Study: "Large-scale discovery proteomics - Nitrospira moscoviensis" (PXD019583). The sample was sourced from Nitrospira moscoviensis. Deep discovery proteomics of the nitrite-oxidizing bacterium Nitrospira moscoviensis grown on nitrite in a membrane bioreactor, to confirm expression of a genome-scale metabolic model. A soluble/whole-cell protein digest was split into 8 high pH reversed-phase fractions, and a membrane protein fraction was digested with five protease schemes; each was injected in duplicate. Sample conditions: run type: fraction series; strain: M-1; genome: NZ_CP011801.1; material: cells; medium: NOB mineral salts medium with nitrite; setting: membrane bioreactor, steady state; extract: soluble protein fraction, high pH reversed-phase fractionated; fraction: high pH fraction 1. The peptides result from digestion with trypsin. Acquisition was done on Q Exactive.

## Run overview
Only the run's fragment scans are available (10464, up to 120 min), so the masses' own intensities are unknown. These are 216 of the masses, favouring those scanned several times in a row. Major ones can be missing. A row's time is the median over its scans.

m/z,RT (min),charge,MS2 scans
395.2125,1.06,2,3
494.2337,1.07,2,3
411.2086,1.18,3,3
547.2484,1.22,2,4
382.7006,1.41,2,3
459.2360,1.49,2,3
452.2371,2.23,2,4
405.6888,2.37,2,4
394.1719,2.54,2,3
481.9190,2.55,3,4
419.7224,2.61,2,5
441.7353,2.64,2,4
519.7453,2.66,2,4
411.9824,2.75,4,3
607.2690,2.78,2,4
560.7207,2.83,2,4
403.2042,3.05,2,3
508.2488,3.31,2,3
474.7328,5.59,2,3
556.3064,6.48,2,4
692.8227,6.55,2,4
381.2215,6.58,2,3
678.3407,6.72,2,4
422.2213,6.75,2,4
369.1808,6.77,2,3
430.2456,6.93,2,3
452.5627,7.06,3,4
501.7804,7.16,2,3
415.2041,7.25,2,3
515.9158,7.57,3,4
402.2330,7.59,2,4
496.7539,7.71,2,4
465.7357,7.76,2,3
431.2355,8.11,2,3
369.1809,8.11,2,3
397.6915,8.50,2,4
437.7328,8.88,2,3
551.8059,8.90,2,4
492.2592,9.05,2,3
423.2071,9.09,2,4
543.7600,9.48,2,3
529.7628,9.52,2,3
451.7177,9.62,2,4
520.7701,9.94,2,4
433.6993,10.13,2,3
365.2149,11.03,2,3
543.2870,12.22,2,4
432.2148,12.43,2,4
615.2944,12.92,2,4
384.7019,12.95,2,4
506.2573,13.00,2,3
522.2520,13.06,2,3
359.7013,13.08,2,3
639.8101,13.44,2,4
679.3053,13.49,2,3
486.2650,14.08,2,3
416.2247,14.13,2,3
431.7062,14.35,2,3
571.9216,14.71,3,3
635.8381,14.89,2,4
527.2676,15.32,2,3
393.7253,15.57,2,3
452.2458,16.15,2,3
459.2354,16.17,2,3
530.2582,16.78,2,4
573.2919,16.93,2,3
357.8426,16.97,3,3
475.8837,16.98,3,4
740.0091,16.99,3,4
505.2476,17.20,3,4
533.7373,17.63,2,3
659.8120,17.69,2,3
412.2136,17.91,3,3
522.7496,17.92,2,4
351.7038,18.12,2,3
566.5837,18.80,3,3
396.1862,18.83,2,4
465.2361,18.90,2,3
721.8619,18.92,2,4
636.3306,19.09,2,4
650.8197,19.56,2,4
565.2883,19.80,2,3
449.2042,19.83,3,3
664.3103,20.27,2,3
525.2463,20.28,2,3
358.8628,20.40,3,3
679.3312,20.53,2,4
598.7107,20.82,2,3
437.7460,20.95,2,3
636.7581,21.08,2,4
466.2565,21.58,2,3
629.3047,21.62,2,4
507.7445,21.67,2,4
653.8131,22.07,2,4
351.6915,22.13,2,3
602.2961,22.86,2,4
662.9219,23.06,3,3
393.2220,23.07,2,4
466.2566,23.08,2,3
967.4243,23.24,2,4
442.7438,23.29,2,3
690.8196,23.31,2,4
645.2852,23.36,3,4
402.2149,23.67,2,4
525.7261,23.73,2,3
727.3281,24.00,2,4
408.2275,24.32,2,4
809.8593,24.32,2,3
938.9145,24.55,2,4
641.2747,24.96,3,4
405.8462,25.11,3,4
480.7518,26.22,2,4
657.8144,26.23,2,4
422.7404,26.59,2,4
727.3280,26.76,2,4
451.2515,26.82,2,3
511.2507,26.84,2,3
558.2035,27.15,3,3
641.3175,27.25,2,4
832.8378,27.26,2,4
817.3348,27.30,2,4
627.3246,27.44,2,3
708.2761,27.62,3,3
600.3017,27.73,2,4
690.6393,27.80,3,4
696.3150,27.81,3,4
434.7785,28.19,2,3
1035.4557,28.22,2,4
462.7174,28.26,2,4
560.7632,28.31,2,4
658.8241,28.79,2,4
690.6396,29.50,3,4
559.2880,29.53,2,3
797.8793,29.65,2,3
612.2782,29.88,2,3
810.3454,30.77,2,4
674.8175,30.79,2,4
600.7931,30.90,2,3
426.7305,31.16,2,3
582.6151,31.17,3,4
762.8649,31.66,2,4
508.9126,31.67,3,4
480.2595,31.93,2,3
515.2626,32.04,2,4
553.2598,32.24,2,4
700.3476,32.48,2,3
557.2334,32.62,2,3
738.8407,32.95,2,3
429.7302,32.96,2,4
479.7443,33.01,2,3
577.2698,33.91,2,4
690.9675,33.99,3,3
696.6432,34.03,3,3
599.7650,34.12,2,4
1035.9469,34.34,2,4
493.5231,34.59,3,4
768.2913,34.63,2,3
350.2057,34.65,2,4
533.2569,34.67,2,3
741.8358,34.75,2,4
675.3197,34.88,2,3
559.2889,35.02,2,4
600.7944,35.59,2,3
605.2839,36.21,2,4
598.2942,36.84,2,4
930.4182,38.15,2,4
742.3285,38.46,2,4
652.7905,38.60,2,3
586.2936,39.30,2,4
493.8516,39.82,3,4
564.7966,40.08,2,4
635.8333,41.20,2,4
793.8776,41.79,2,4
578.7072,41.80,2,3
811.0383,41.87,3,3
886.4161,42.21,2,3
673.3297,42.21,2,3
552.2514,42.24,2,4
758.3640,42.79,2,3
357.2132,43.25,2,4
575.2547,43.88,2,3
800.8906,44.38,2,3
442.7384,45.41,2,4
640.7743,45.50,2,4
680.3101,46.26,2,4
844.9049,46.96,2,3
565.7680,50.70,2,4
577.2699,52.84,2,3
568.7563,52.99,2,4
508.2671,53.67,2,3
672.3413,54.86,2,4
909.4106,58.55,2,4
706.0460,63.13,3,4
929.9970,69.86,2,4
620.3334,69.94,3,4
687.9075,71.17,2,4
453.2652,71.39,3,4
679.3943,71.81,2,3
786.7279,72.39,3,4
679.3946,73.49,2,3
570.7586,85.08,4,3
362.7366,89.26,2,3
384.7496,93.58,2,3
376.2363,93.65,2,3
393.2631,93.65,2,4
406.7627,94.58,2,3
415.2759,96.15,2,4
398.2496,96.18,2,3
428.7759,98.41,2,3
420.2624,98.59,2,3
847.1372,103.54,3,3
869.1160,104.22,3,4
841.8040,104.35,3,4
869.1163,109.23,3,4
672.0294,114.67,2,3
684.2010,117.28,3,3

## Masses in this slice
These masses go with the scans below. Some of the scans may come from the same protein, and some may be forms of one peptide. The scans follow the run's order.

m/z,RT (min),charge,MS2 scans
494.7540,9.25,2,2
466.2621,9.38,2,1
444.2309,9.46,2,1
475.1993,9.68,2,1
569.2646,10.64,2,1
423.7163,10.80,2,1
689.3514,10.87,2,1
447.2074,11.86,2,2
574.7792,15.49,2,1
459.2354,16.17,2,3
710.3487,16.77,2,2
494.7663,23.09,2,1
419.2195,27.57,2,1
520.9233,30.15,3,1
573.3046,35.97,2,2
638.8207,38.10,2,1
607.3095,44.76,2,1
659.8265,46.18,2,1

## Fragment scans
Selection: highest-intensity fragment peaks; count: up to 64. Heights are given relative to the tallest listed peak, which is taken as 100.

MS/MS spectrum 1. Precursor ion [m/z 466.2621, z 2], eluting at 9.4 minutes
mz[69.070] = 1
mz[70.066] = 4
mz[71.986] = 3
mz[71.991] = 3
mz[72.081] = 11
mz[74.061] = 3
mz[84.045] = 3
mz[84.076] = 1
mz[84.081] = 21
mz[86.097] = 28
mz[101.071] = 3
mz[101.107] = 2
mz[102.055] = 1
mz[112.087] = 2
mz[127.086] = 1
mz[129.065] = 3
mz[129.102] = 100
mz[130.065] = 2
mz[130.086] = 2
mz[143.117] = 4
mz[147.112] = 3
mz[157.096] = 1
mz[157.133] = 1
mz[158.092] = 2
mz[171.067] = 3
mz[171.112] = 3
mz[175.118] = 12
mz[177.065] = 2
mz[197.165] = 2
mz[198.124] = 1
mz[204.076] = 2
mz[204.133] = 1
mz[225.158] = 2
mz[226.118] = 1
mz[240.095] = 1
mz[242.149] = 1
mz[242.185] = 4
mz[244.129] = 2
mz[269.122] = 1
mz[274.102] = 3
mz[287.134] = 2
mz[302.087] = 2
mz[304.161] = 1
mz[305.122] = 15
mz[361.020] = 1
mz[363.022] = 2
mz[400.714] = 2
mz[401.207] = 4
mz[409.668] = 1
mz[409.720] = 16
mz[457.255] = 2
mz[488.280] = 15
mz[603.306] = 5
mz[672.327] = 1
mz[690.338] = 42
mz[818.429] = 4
Peptide call: IKSDALER (very strong, 99%)
Source protein: Protein translocase subunit SecA (secA, A0A0K2G7Q5)
Peak labels:
690.34	y(6)
86.10	immonium L/I
84.08	immonium K-NH3
409.72	y(7)(2+)
488.28	y(4)
175.12	y(1)
603.31	y(5)
401.21	y(7)-NH3(2+)
242.19	b(2)
818.43	y(7)
274.10	int. SDA
84.05	immonium E-H2O
287.13	y(2)-NH3
158.09	y(1)-NH3
457.26	precursor-H2O(2+)
112.09	immonium R-NH3
101.11	immonium K
400.71	y(7)-H2O(2+)
225.16	b(2)-NH3
672.33	y(6)-H2O
102.06	immonium E
304.16	y(2)

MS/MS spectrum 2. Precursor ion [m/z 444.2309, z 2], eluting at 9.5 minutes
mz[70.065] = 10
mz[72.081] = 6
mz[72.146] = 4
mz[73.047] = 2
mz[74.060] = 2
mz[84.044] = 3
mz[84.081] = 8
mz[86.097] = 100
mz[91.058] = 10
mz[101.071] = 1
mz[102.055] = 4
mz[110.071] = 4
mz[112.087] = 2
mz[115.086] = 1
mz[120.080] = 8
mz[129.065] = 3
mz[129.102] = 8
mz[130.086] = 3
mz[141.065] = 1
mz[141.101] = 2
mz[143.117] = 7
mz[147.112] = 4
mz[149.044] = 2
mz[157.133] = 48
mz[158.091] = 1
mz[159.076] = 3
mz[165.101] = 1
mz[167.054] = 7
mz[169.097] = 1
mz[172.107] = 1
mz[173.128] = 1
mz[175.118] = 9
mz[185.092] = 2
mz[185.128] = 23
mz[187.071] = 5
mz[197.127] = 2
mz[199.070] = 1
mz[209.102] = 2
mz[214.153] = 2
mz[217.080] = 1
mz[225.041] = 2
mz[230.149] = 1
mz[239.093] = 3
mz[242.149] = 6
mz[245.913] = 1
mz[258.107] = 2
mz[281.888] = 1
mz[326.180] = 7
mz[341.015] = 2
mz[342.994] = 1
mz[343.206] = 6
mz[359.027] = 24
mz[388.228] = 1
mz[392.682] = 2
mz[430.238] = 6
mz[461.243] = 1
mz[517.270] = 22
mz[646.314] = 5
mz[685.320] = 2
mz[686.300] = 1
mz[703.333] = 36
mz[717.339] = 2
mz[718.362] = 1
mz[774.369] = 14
Peptide call: LAGESSPAR (very strong, 99%)
Source protein: Putative Cell division protein DivIVA (NITMOv2_0633, A0A0K2G888)
Peak labels:
86.10	immonium L/I
157.13	a(2)
703.33	y(7)
185.13	b(2)
517.27	y(5)
774.37	y(8)
70.07	immonium P
175.12	y(1)
326.18	y(3)-NH3
343.21	y(3)
242.15	b(3)
430.24	y(4)
187.07	int. GE
646.31	y(6)
102.06	immonium E
129.07	int. AG
159.08	int. GE-CO
84.04	immonium E-H2O
258.11	int. AGE
141.10	int. PA-CO
214.15	a(3)
112.09	immonium R-NH3
685.32	y(7)-H2O
185.09	int. SP
199.07	int. ES-H2O
158.09	y(1)-NH3
169.10	int. PA
101.07	int. AG-CO
686.30	y(7)-NH3
217.08	int. ES

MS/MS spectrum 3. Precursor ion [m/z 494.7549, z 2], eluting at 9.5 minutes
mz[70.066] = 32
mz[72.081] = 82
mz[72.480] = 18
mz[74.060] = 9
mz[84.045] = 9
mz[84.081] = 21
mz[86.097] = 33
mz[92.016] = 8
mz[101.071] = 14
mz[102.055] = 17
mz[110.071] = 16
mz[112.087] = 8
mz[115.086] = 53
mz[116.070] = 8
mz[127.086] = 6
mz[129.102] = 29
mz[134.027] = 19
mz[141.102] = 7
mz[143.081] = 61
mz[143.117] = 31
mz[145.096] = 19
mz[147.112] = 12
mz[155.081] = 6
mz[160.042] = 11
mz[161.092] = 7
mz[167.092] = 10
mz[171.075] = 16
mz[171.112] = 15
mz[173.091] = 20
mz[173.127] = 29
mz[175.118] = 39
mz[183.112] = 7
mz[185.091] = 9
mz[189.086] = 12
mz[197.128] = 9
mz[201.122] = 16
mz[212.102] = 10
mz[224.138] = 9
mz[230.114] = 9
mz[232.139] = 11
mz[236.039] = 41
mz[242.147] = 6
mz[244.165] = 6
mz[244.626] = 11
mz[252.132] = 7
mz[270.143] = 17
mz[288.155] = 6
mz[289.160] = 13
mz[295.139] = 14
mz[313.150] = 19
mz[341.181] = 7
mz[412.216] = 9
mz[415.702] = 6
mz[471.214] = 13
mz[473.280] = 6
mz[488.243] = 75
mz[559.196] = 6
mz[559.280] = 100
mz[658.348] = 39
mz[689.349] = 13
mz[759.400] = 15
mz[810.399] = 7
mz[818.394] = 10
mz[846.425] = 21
Peptide call: AASTVAPSER (very strong, 99%)
Source protein: PilZ domain-containing protein (NITMOv2_4057, A0A0K2GHP2)
Peak labels:
559.28	y(5)
72.08	immonium V
488.24	y(4)
143.08	b(2)
115.09	a(2)
175.12	y(1)
658.35	y(6)
70.07	immonium P
143.12	int. VA-CO
173.13	int. TV-CO
846.43	y(8)
313.15	b(4)-H2O
270.14	int. STV-H2O
102.06	immonium E
201.12	int. TV
171.08	int. ST-H2O
171.11	int. VA
759.40	y(7)
471.21	y(4)-NH3
189.09	int. ST
212.10	b(3)-H2O
74.06	immonium T
230.11	b(3)
412.22	b(5)-H2O
185.09	int. PS
84.05	immonium E-H2O
112.09	immonium R-NH3
183.11	int. TV-H2O
161.09	int. ST-CO
288.16	int. STV

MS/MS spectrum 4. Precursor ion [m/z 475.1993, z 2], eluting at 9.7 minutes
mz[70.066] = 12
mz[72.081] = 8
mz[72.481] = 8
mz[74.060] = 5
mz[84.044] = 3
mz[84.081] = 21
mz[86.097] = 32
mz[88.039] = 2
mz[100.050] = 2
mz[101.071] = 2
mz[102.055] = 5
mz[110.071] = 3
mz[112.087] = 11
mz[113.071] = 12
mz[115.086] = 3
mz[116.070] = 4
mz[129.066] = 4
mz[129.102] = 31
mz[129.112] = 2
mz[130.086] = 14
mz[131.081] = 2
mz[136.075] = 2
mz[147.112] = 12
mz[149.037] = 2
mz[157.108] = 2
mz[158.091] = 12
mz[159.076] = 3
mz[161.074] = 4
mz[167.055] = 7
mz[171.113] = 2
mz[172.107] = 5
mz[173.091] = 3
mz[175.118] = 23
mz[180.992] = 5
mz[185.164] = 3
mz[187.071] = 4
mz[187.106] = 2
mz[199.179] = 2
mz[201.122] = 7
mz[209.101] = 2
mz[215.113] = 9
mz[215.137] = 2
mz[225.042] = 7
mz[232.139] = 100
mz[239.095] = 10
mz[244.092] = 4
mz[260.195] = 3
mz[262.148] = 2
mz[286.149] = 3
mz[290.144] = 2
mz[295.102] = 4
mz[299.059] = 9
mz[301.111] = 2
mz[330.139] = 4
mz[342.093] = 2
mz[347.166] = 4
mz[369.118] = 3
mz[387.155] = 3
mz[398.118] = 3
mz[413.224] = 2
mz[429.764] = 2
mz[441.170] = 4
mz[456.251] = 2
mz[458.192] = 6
Peptide call: not identified

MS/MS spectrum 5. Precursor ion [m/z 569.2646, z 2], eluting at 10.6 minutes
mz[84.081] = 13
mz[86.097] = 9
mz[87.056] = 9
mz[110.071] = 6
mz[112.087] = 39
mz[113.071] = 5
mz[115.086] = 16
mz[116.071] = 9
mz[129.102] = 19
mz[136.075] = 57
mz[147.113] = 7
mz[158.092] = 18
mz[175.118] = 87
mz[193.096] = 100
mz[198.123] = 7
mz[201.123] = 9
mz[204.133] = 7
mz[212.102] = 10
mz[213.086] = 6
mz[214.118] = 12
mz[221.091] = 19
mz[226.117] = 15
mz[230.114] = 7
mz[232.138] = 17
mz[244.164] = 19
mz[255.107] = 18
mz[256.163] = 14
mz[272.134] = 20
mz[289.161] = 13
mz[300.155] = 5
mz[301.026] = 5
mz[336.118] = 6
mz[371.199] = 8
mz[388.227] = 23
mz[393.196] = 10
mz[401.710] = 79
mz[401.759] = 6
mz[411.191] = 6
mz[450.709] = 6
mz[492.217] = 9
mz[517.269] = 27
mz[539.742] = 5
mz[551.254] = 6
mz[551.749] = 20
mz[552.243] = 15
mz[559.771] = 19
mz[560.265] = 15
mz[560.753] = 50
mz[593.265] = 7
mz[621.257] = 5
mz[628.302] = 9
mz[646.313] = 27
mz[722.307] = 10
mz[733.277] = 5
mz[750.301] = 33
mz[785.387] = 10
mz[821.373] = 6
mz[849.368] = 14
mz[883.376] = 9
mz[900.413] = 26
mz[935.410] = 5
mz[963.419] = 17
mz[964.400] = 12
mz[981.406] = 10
Peptide call: GYDREEVNR (very strong, 99%)
Source protein: Putative Cell division protein DivIVA (NITMOv2_0633, A0A0K2G888)
Peak labels:
193.10	a(2)
175.12	y(1)
401.71	y(6)(2+)
136.08	immonium Y
560.75	precursor-NH3(2+)
112.09	immonium R-NH3
750.30	b(6)
646.31	y(5)
517.27	y(4)
900.41	y(7)-NH3
388.23	y(3)
272.13	y(2)-NH3
221.09	b(2)
158.09	y(1)-NH3
963.42	b(8)
560.27	precursor-H2O(2+)
849.37	b(7)
289.16	y(2)
214.12	int. VN
722.31	a(6)
785.39	y(6)-NH3
393.20	y(6)-NH3(2+)
628.30	y(5)-H2O
492.22	b(4)
87.06	immonium N
371.20	y(3)-NH3
593.27	a(5)
336.12	b(3)
450.71	y(7)-NH3(2+)
821.37	a(7)
935.41	a(8)
621.26	b(5)
733.28	b(6)-NH3

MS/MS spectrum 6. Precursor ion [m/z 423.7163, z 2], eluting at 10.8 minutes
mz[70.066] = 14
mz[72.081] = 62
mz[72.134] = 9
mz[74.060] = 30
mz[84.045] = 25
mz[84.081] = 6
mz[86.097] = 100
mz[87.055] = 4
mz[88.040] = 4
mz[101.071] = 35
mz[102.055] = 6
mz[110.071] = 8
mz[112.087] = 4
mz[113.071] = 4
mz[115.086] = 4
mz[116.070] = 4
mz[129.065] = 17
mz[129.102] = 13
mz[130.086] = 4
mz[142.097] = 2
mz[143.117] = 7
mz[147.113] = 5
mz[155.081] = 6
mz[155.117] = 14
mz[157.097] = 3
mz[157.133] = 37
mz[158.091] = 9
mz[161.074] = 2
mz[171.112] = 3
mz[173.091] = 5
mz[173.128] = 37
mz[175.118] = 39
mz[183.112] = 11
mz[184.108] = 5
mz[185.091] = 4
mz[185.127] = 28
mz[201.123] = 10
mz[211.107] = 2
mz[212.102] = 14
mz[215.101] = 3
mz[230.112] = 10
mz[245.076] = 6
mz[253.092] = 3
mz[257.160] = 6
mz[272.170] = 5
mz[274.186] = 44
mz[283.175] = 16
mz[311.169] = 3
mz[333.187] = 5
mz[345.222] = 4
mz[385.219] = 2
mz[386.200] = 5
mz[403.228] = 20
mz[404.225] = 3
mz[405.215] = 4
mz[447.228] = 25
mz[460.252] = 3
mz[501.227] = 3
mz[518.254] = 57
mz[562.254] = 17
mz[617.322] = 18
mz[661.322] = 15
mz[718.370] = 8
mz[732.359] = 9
Peptide call: GATVDEVR (very strong, 99%)
Source protein: DUF5667 domain-containing protein (NITMOv2_1023, A0A0K2G948)
Peak labels:
72.08	immonium V
518.25	y(4)
274.19	y(2)
175.12	y(1)
101.07	a(2)
74.06	immonium T
84.05	immonium E-H2O
403.23	y(3)
617.32	y(5)
129.07	b(2)
212.10	b(3)-H2O
230.11	b(3)
158.09	y(1)-NH3
718.37	y(6)
257.16	y(2)-NH3
102.06	immonium E
386.20	y(3)-NH3
112.09	immonium R-NH3
88.04	immonium D
311.17	b(4)-H2O
501.23	y(4)-NH3
385.22	y(3)-H2O
Likely also present: LAVDNGTR, 2+, precursor 423.23. Ions: b(2) 185.13, y(3) 333.19, y(4) 447.23, y(5) 562.25, y(6) 661.32, y(7) 732.36

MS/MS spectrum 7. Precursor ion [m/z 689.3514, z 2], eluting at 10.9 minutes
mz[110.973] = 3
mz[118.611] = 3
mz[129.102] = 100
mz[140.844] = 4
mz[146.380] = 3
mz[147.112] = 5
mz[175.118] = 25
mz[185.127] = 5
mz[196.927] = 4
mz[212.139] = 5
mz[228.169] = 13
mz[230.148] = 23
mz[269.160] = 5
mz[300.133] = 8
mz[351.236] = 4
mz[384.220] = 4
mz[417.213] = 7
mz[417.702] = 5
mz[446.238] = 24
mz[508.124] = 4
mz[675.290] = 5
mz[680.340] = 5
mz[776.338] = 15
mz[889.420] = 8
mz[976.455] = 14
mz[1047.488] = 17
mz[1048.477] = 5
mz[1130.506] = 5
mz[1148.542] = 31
Peptide call: TKTASLTEEGNAR (very strong, 99%)
Source protein: Protein translocase subunit SecA (secA, A0A0K2G7Q5)
Peak labels:
1148.54	y(11)
175.12	y(1)
230.15	b(2)
1047.49	y(10)
776.34	y(7)
976.46	y(9)
889.42	y(8)
417.21	y(4)
212.14	b(2)-H2O
680.34	precursor-H2O(2+)
1130.51	y(11)-H2O
675.29	y(6)
384.22	b(4)-H2O

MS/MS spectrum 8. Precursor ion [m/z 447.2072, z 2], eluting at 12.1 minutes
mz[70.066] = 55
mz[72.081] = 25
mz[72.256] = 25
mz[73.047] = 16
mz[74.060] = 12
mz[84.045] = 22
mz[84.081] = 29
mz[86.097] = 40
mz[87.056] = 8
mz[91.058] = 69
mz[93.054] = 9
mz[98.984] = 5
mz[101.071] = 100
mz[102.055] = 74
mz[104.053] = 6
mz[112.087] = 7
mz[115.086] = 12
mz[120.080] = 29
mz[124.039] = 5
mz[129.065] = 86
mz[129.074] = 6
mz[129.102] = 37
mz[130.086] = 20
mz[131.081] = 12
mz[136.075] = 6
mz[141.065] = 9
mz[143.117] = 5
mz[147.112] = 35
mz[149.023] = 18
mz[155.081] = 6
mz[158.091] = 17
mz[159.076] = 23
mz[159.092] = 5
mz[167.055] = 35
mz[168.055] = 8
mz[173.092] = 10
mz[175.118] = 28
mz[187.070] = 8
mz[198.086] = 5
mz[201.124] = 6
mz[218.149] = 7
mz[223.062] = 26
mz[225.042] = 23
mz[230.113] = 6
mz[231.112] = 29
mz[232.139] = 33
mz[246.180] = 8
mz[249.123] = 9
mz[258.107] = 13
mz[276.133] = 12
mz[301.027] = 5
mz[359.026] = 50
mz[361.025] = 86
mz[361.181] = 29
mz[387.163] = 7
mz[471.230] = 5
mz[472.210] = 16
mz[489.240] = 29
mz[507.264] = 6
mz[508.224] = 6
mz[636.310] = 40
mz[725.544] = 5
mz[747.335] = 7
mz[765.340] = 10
Peptide call: GAEFQEGR (very strong, 99%)
Source protein: DUF5667 domain-containing protein (NITMOv2_1023, A0A0K2G948)
Peak labels:
101.07	a(2)
129.07	b(2)
102.06	immonium E
636.31	y(5)
232.14	y(2)
489.24	y(4)
120.08	immonium F
361.18	y(3)
175.12	y(1)
84.05	immonium E-H2O
158.09	y(1)-NH3
472.21	y(4)-NH3
258.11	b(3)
112.09	immonium R-NH3
747.34	y(6)-H2O
387.16	b(4)-H2O
230.11	a(3)
471.23	y(4)-H2O

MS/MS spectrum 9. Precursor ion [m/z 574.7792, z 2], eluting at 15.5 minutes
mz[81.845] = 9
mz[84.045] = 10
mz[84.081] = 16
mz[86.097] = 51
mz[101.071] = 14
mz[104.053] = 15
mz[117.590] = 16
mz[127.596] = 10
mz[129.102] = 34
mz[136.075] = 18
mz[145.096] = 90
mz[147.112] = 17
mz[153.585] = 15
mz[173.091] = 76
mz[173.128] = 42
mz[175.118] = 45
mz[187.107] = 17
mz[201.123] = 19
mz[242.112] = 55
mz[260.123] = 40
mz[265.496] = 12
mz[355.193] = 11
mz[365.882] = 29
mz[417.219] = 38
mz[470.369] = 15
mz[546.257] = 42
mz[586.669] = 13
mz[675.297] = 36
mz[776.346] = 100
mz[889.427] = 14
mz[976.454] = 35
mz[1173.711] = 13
Against scan 7, this peptide measures about 229.14 Da lighter. Shared peaks include scan 7's y(1), y(4), y(6), y(7), y(8) and y(9).
Peptide call: TASLTEEGNAR (very strong, 99%)
Source protein: Protein translocase subunit SecA (secA, A0A0K2G7Q5)
Peak labels:
776.35	y(7)
145.10	a(2)
173.09	b(2)
242.11	b(3)-H2O
86.10	immonium L/I
175.12	y(1)
546.26	y(5)
173.13	int. SL-CO
260.12	b(3)
417.22	y(4)
675.30	y(6)
976.45	y(9)
201.12	int. SL
889.43	y(8)
355.19	b(4)-H2O
84.05	immonium E-H2O

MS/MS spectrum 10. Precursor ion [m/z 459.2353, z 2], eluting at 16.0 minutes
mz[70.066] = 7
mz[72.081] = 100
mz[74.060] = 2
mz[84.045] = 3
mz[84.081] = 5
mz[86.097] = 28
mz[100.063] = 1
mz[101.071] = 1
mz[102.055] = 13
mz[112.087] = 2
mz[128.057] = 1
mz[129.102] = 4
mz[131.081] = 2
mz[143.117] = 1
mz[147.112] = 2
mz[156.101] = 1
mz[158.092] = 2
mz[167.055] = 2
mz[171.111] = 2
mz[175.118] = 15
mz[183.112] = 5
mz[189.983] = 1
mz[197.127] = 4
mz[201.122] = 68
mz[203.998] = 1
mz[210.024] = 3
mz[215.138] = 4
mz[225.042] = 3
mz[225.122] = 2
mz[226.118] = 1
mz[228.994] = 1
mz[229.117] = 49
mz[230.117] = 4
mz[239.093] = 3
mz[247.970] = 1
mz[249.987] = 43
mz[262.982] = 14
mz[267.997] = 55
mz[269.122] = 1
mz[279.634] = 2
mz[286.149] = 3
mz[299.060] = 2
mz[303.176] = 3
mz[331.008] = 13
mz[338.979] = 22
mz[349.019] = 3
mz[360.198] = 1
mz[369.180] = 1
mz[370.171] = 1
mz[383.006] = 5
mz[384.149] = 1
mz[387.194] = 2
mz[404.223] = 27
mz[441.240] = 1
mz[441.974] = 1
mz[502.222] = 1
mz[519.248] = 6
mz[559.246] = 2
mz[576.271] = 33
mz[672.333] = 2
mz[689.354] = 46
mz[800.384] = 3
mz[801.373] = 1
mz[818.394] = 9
Peptide call: VELGDTQR (very strong, 99%)
Source protein: Putative Cell division protein DivIVA (NITMOv2_0633, A0A0K2G888)
Peak labels:
72.08	immonium V
201.12	a(2)
229.12	b(2)
689.35	y(6)
576.27	y(5)
86.10	immonium L/I
404.22	y(3)
175.12	y(1)
102.06	immonium E
818.39	y(7)
519.25	y(4)
84.05	immonium E-H2O
800.38	y(7)-H2O
286.15	y(2)-NH3
303.18	y(2)
171.11	int. LG
158.09	y(1)-NH3
672.33	y(6)-NH3
279.63	y(5)-H2O(2+)
112.09	immonium R-NH3
559.25	y(5)-NH3
387.19	y(3)-NH3
74.06	immonium T
801.37	y(7)-NH3
101.07	immonium Q
502.22	y(4)-NH3
143.12	int. LG-CO

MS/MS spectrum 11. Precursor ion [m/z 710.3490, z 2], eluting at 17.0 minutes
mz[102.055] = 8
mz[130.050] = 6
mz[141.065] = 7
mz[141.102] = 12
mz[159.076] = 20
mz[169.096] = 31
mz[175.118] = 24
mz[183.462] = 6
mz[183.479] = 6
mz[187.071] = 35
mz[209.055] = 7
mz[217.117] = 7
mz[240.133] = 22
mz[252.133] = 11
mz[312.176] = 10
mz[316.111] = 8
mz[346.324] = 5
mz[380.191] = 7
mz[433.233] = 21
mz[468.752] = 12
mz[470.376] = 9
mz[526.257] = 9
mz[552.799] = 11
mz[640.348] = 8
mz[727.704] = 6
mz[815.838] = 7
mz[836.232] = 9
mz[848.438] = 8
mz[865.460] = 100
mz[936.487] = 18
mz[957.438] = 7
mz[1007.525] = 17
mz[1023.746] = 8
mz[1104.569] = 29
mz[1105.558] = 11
Peptide call: GEEPAAPQQTVHR (very strong, 99%)
Source protein: Protein translocase subunit SecA (secA, A0A0K2G7Q5)
Peak labels:
865.46	y(7)
187.07	b(2)
169.10	int. PA
1104.57	y(10)
175.12	y(1)
240.13	int. PAA
433.23	y(7)(2+)
159.08	a(2)
936.49	y(8)
1007.53	y(9)
468.75	y(8)(2+)
141.10	int. PA-CO
552.80	y(10)(2+)
312.18	y(2)
102.06	immonium E
640.35	y(5)
316.11	b(3)
848.44	y(7)-NH3

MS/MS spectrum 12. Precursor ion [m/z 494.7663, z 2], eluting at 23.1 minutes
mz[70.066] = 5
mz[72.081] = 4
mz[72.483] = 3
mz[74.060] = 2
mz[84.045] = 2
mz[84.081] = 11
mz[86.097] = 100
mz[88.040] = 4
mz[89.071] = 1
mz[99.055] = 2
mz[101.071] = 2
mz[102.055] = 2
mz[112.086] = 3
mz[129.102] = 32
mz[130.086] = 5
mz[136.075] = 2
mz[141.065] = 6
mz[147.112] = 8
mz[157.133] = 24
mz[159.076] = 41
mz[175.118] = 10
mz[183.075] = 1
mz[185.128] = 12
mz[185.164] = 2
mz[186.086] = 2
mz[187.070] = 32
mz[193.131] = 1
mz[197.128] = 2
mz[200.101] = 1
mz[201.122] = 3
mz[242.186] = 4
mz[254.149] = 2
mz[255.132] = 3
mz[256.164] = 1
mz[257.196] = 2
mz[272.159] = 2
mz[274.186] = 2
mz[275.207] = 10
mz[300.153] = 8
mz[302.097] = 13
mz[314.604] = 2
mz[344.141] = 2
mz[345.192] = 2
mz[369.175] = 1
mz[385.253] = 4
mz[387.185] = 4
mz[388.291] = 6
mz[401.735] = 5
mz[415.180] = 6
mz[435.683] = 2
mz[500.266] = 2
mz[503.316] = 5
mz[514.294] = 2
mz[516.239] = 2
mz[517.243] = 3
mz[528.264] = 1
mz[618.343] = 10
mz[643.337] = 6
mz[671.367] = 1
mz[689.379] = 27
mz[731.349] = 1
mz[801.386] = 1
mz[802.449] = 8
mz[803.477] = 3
Peptide call: DALADDLKK (very strong, 99%)
Source protein: Protein translocase subunit SecA (secA, A0A0K2G7Q5)
Peak labels:
86.10	immonium L/I
159.08	a(2)
129.10	y(1)-H2O
187.07	b(2)
689.38	y(6)
157.13	int. AL-CO
302.10	int. ADD
185.13	int. AL
84.08	immonium K-NH3
618.34	y(5)
275.21	y(2)
300.15	b(3)
147.11	y(1)
415.18	int. LADD
388.29	y(3)
503.32	y(4)
401.74	y(7)(2+)
130.09	y(1)-NH3
242.19	int. LK
88.04	a(1)
257.20	y(2)-H2O
344.14	int. DDL
272.16	a(3)
345.19	y(6)(2+)
256.16	int. ALA
671.37	y(6)-H2O

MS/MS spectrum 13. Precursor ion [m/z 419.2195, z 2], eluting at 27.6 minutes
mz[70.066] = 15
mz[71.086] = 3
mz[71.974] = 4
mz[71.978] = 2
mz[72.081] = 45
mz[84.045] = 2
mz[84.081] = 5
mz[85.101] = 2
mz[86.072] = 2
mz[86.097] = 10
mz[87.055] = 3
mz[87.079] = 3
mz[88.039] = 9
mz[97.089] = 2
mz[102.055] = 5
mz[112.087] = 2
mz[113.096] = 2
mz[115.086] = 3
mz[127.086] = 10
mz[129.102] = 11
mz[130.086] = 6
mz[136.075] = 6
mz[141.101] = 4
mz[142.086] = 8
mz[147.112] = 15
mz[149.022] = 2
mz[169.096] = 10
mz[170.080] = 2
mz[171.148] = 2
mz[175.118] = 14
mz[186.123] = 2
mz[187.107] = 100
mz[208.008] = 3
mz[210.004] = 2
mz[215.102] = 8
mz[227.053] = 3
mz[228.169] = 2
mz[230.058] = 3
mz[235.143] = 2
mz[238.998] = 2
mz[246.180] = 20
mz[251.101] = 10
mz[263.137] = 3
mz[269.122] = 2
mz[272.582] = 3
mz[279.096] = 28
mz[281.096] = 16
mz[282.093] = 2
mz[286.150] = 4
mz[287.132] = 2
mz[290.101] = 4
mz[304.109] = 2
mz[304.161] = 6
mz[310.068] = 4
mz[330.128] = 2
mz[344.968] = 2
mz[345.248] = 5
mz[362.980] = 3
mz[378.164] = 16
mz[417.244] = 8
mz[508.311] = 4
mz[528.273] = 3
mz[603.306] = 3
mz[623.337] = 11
Peptide call: DVDYVVK (strong, 95%)
Source protein: Protein translocase subunit SecA (secA, A0A0K2G7Q5)
Peak labels:
187.11	a(2)
72.08	immonium V
279.10	int. DY
246.18	y(2)
378.16	int. VDY
147.11	y(1)
623.34	y(5)
129.10	y(1)-H2O
251.10	int. DY-CO
88.04	a(1)
215.10	b(2)
130.09	y(1)-NH3
136.08	immonium Y
84.08	immonium K-NH3
345.25	y(3)
508.31	y(4)
263.14	int. YV
228.17	y(2)-H2O
330.13	b(3)
235.14	int. YV-CO

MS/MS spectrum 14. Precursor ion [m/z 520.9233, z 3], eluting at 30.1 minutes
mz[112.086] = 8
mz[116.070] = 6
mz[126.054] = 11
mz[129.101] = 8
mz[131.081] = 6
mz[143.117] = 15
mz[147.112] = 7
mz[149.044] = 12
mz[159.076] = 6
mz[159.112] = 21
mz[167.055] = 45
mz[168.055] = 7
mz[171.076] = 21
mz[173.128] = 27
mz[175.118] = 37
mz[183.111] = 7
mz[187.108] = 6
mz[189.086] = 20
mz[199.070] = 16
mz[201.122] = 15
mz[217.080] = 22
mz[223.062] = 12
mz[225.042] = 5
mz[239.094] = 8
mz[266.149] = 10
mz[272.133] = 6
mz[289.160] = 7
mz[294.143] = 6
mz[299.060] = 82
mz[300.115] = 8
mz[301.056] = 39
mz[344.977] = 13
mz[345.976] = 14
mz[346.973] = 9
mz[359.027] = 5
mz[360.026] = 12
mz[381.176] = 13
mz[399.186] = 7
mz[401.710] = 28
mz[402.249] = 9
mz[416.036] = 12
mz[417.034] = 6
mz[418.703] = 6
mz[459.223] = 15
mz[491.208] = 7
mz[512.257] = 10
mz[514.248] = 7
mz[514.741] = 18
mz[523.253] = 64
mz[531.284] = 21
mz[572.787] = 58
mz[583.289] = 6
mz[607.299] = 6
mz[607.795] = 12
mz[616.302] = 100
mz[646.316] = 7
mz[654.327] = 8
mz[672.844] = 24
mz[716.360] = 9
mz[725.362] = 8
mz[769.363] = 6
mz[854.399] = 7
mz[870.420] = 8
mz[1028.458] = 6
Peptide call: ESLSVQDRDEINR (very strong, 99%)
Source protein: DUF5667 domain-containing protein (NITMOv2_1023, A0A0K2G948)
Peak labels:
616.30	y(10)(2+)
523.25	y(8)(2+)
572.79	y(9)(2+)
175.12	y(1)
401.71	y(6)(2+)
173.13	int. SL-CO
672.84	y(11)(2+)
217.08	b(2)
159.11	int. SV-CO
531.28	y(4)
189.09	a(2)
514.74	y(8)-NH3(2+)
199.07	b(2)-H2O
459.22	y(7)(2+)
201.12	int. SL
607.80	y(10)-NH3(2+)
266.15	y(4)(2+)
716.36	y(12)(2+)
402.25	y(3)
112.09	immonium R-NH3
514.25	y(8)-H2O(2+)
646.32	y(5)
289.16	y(2)
399.19	b(4)-H2O
183.11	int. SL-H2O
187.11	int. SV
272.13	y(2)-NH3
607.30	y(10)-H2O(2+)

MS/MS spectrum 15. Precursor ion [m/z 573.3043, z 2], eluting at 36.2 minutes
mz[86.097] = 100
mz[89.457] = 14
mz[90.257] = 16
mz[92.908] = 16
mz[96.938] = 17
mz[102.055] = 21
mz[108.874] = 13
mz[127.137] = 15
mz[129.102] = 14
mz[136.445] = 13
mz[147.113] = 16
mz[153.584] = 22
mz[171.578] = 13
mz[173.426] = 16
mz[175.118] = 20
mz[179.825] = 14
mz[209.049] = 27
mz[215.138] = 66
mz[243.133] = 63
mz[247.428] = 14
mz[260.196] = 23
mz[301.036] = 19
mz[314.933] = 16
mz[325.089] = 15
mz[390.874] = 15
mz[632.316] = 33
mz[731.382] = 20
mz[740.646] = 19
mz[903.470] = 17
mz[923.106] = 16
Peptide call: LEATVAEGDLK (very strong, 99%)
Source protein: RND-type efflux transporter, membrane-fusion protein (NITMOv2_3977, A0A0K2GHE9)
Peak labels:
86.10	immonium L/I
215.14	a(2)
243.13	b(2)
632.32	y(6)
260.20	y(2)
102.06	immonium E
731.38	y(7)
903.47	y(9)
147.11	y(1)
129.10	y(1)-H2O

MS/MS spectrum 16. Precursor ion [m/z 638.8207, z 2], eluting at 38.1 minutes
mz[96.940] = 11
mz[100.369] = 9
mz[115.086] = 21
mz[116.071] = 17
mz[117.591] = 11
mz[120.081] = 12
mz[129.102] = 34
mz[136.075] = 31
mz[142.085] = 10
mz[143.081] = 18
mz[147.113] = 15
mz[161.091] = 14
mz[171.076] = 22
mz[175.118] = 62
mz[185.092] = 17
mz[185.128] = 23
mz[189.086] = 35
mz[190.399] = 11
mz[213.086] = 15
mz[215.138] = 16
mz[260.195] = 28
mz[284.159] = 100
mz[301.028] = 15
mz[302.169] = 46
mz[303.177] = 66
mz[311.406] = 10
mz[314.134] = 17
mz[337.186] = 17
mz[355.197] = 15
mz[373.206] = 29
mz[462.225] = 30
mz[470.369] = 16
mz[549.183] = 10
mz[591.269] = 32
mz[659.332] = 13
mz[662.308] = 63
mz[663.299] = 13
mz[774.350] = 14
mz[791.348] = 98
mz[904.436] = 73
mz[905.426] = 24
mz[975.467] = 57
Peptide call: STLALEAESAER (very strong, 99%)
Source protein: Putative Radical SAM protein (NITMOv2_0038, A0A0K2G7C2)
Peak labels:
284.16	b(3)-H2O
791.35	y(7)
904.44	y(8)
662.31	y(6)
175.12	y(1)
975.47	y(9)
302.17	b(3)
189.09	b(2)
591.27	y(5)
462.23	y(4)
373.21	b(4)
185.13	int. LA
171.08	b(2)-H2O
215.14	int. TL
355.20	b(4)-H2O
161.09	a(2)

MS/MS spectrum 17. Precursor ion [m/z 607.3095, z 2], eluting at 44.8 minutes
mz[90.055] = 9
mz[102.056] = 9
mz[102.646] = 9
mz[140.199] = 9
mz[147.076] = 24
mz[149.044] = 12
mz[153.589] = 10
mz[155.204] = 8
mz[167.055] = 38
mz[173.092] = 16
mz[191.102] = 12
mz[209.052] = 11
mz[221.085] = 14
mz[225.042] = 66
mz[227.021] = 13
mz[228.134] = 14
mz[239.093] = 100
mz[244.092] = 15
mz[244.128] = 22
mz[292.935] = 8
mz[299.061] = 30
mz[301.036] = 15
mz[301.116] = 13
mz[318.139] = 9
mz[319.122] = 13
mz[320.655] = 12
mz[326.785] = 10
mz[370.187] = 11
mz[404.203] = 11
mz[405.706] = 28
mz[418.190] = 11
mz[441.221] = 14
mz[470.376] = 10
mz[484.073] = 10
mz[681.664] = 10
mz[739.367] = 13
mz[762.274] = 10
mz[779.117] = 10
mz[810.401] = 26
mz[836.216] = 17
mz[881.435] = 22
Peptide call: GADGAVVQVVNGQ (weak, 40%) / something unlisted (weak, 60%)
Source protein: RND-type efflux transporter, membrane-fusion protein (NITMOv2_3977, A0A0K2GHE9), if the peptide is right
Peak labels:
147.08	y(1)
244.09	b(3)
301.12	b(4)
318.14	y(3)

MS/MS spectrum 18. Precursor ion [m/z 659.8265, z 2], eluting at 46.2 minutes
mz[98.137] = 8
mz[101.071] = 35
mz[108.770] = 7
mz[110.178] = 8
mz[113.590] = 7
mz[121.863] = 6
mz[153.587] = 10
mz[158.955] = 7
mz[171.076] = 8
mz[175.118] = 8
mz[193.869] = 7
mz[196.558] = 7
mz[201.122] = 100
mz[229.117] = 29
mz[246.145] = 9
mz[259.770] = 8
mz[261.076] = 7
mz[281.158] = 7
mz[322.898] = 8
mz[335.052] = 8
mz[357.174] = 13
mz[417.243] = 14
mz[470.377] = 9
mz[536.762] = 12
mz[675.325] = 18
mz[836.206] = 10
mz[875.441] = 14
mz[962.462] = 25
Peptide call: DLQSTVEEAQAK (strong, 90%)
Source protein: Putative Heavy metal efflux pump, CzcA family, Acriflavine resistance protein B (NITMOv2_2410, A0A0K2GCY9)
Peak labels:
201.12	a(2)
101.07	immonium Q
229.12	b(2)
675.33	y(6)
417.24	y(4)
875.44	y(8)
357.17	b(3)
536.76	y(10)-H2O(2+)

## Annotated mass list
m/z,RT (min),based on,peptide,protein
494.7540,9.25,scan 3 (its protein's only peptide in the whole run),AASTVAPSER,PilZ domain-containing protein (A0A0K2GHP2) (rests on one peptide)
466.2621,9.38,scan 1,IKSDALER,secA
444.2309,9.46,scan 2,LAGESSPAR,Putative Cell division protein DivIVA (A0A0K2G888)
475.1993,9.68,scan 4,not assigned,-
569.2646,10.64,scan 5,GYDREEVNR,Putative Cell division protein DivIVA (A0A0K2G888)
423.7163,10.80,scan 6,GATVDEVR,DUF5667 domain-containing protein (A0A0K2G948)
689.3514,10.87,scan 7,TKTASLTEEGNAR,secA
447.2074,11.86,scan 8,GAEFQEGR,DUF5667 domain-containing protein (A0A0K2G948)
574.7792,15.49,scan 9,TASLTEEGNAR,secA
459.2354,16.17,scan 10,VELGDTQR,Putative Cell division protein DivIVA (A0A0K2G888)
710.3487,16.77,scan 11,GEEPAAPQQTVHR,secA
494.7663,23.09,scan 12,DALADDLKK,secA
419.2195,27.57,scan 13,DVDYVVK,secA
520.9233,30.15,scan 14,ESLSVQDRDEINR,DUF5667 domain-containing protein (A0A0K2G948)
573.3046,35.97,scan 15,LEATVAEGDLK,"RND-type efflux transporter, membrane-fusion protein (A0A0K2GHE9)"
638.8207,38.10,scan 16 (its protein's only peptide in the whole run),STLALEAESAER,Putative Radical SAM protein (A0A0K2G7C2) (rests on one peptide)
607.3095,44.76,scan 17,GADGAVVQVVNGQ (only a guess),"RND-type efflux transporter, membrane-fusion protein (A0A0K2GHE9), if the peptide is right"
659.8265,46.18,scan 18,DLQSTVEEAQAK,"Putative Heavy metal efflux pump, CzcA family, Acriflavine resistance protein B (A0A0K2GCY9)"

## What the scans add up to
- Scans 1, 7, 9, 11, 12 and 13: 6 peptides of Protein translocase subunit SecA (secA, A0A0K2G7Q5). These scans cover residues 277-289, 324-330, 744-752, 829-836 and 870-882 of its 907 residues.
- Scans 2, 5 and 10: 3 peptides of Putative Cell division protein DivIVA (NITMOv2_0633, A0A0K2G888). These scans cover residues 23-31, 113-120 and 166-174 of its 174 residues.
- Scans 6, 8 and 14: 3 peptides of DUF5667 domain-containing protein (NITMOv2_1023, A0A0K2G948). These scans cover residues 27-39, 133-140 and 206-213 of its 298 residues.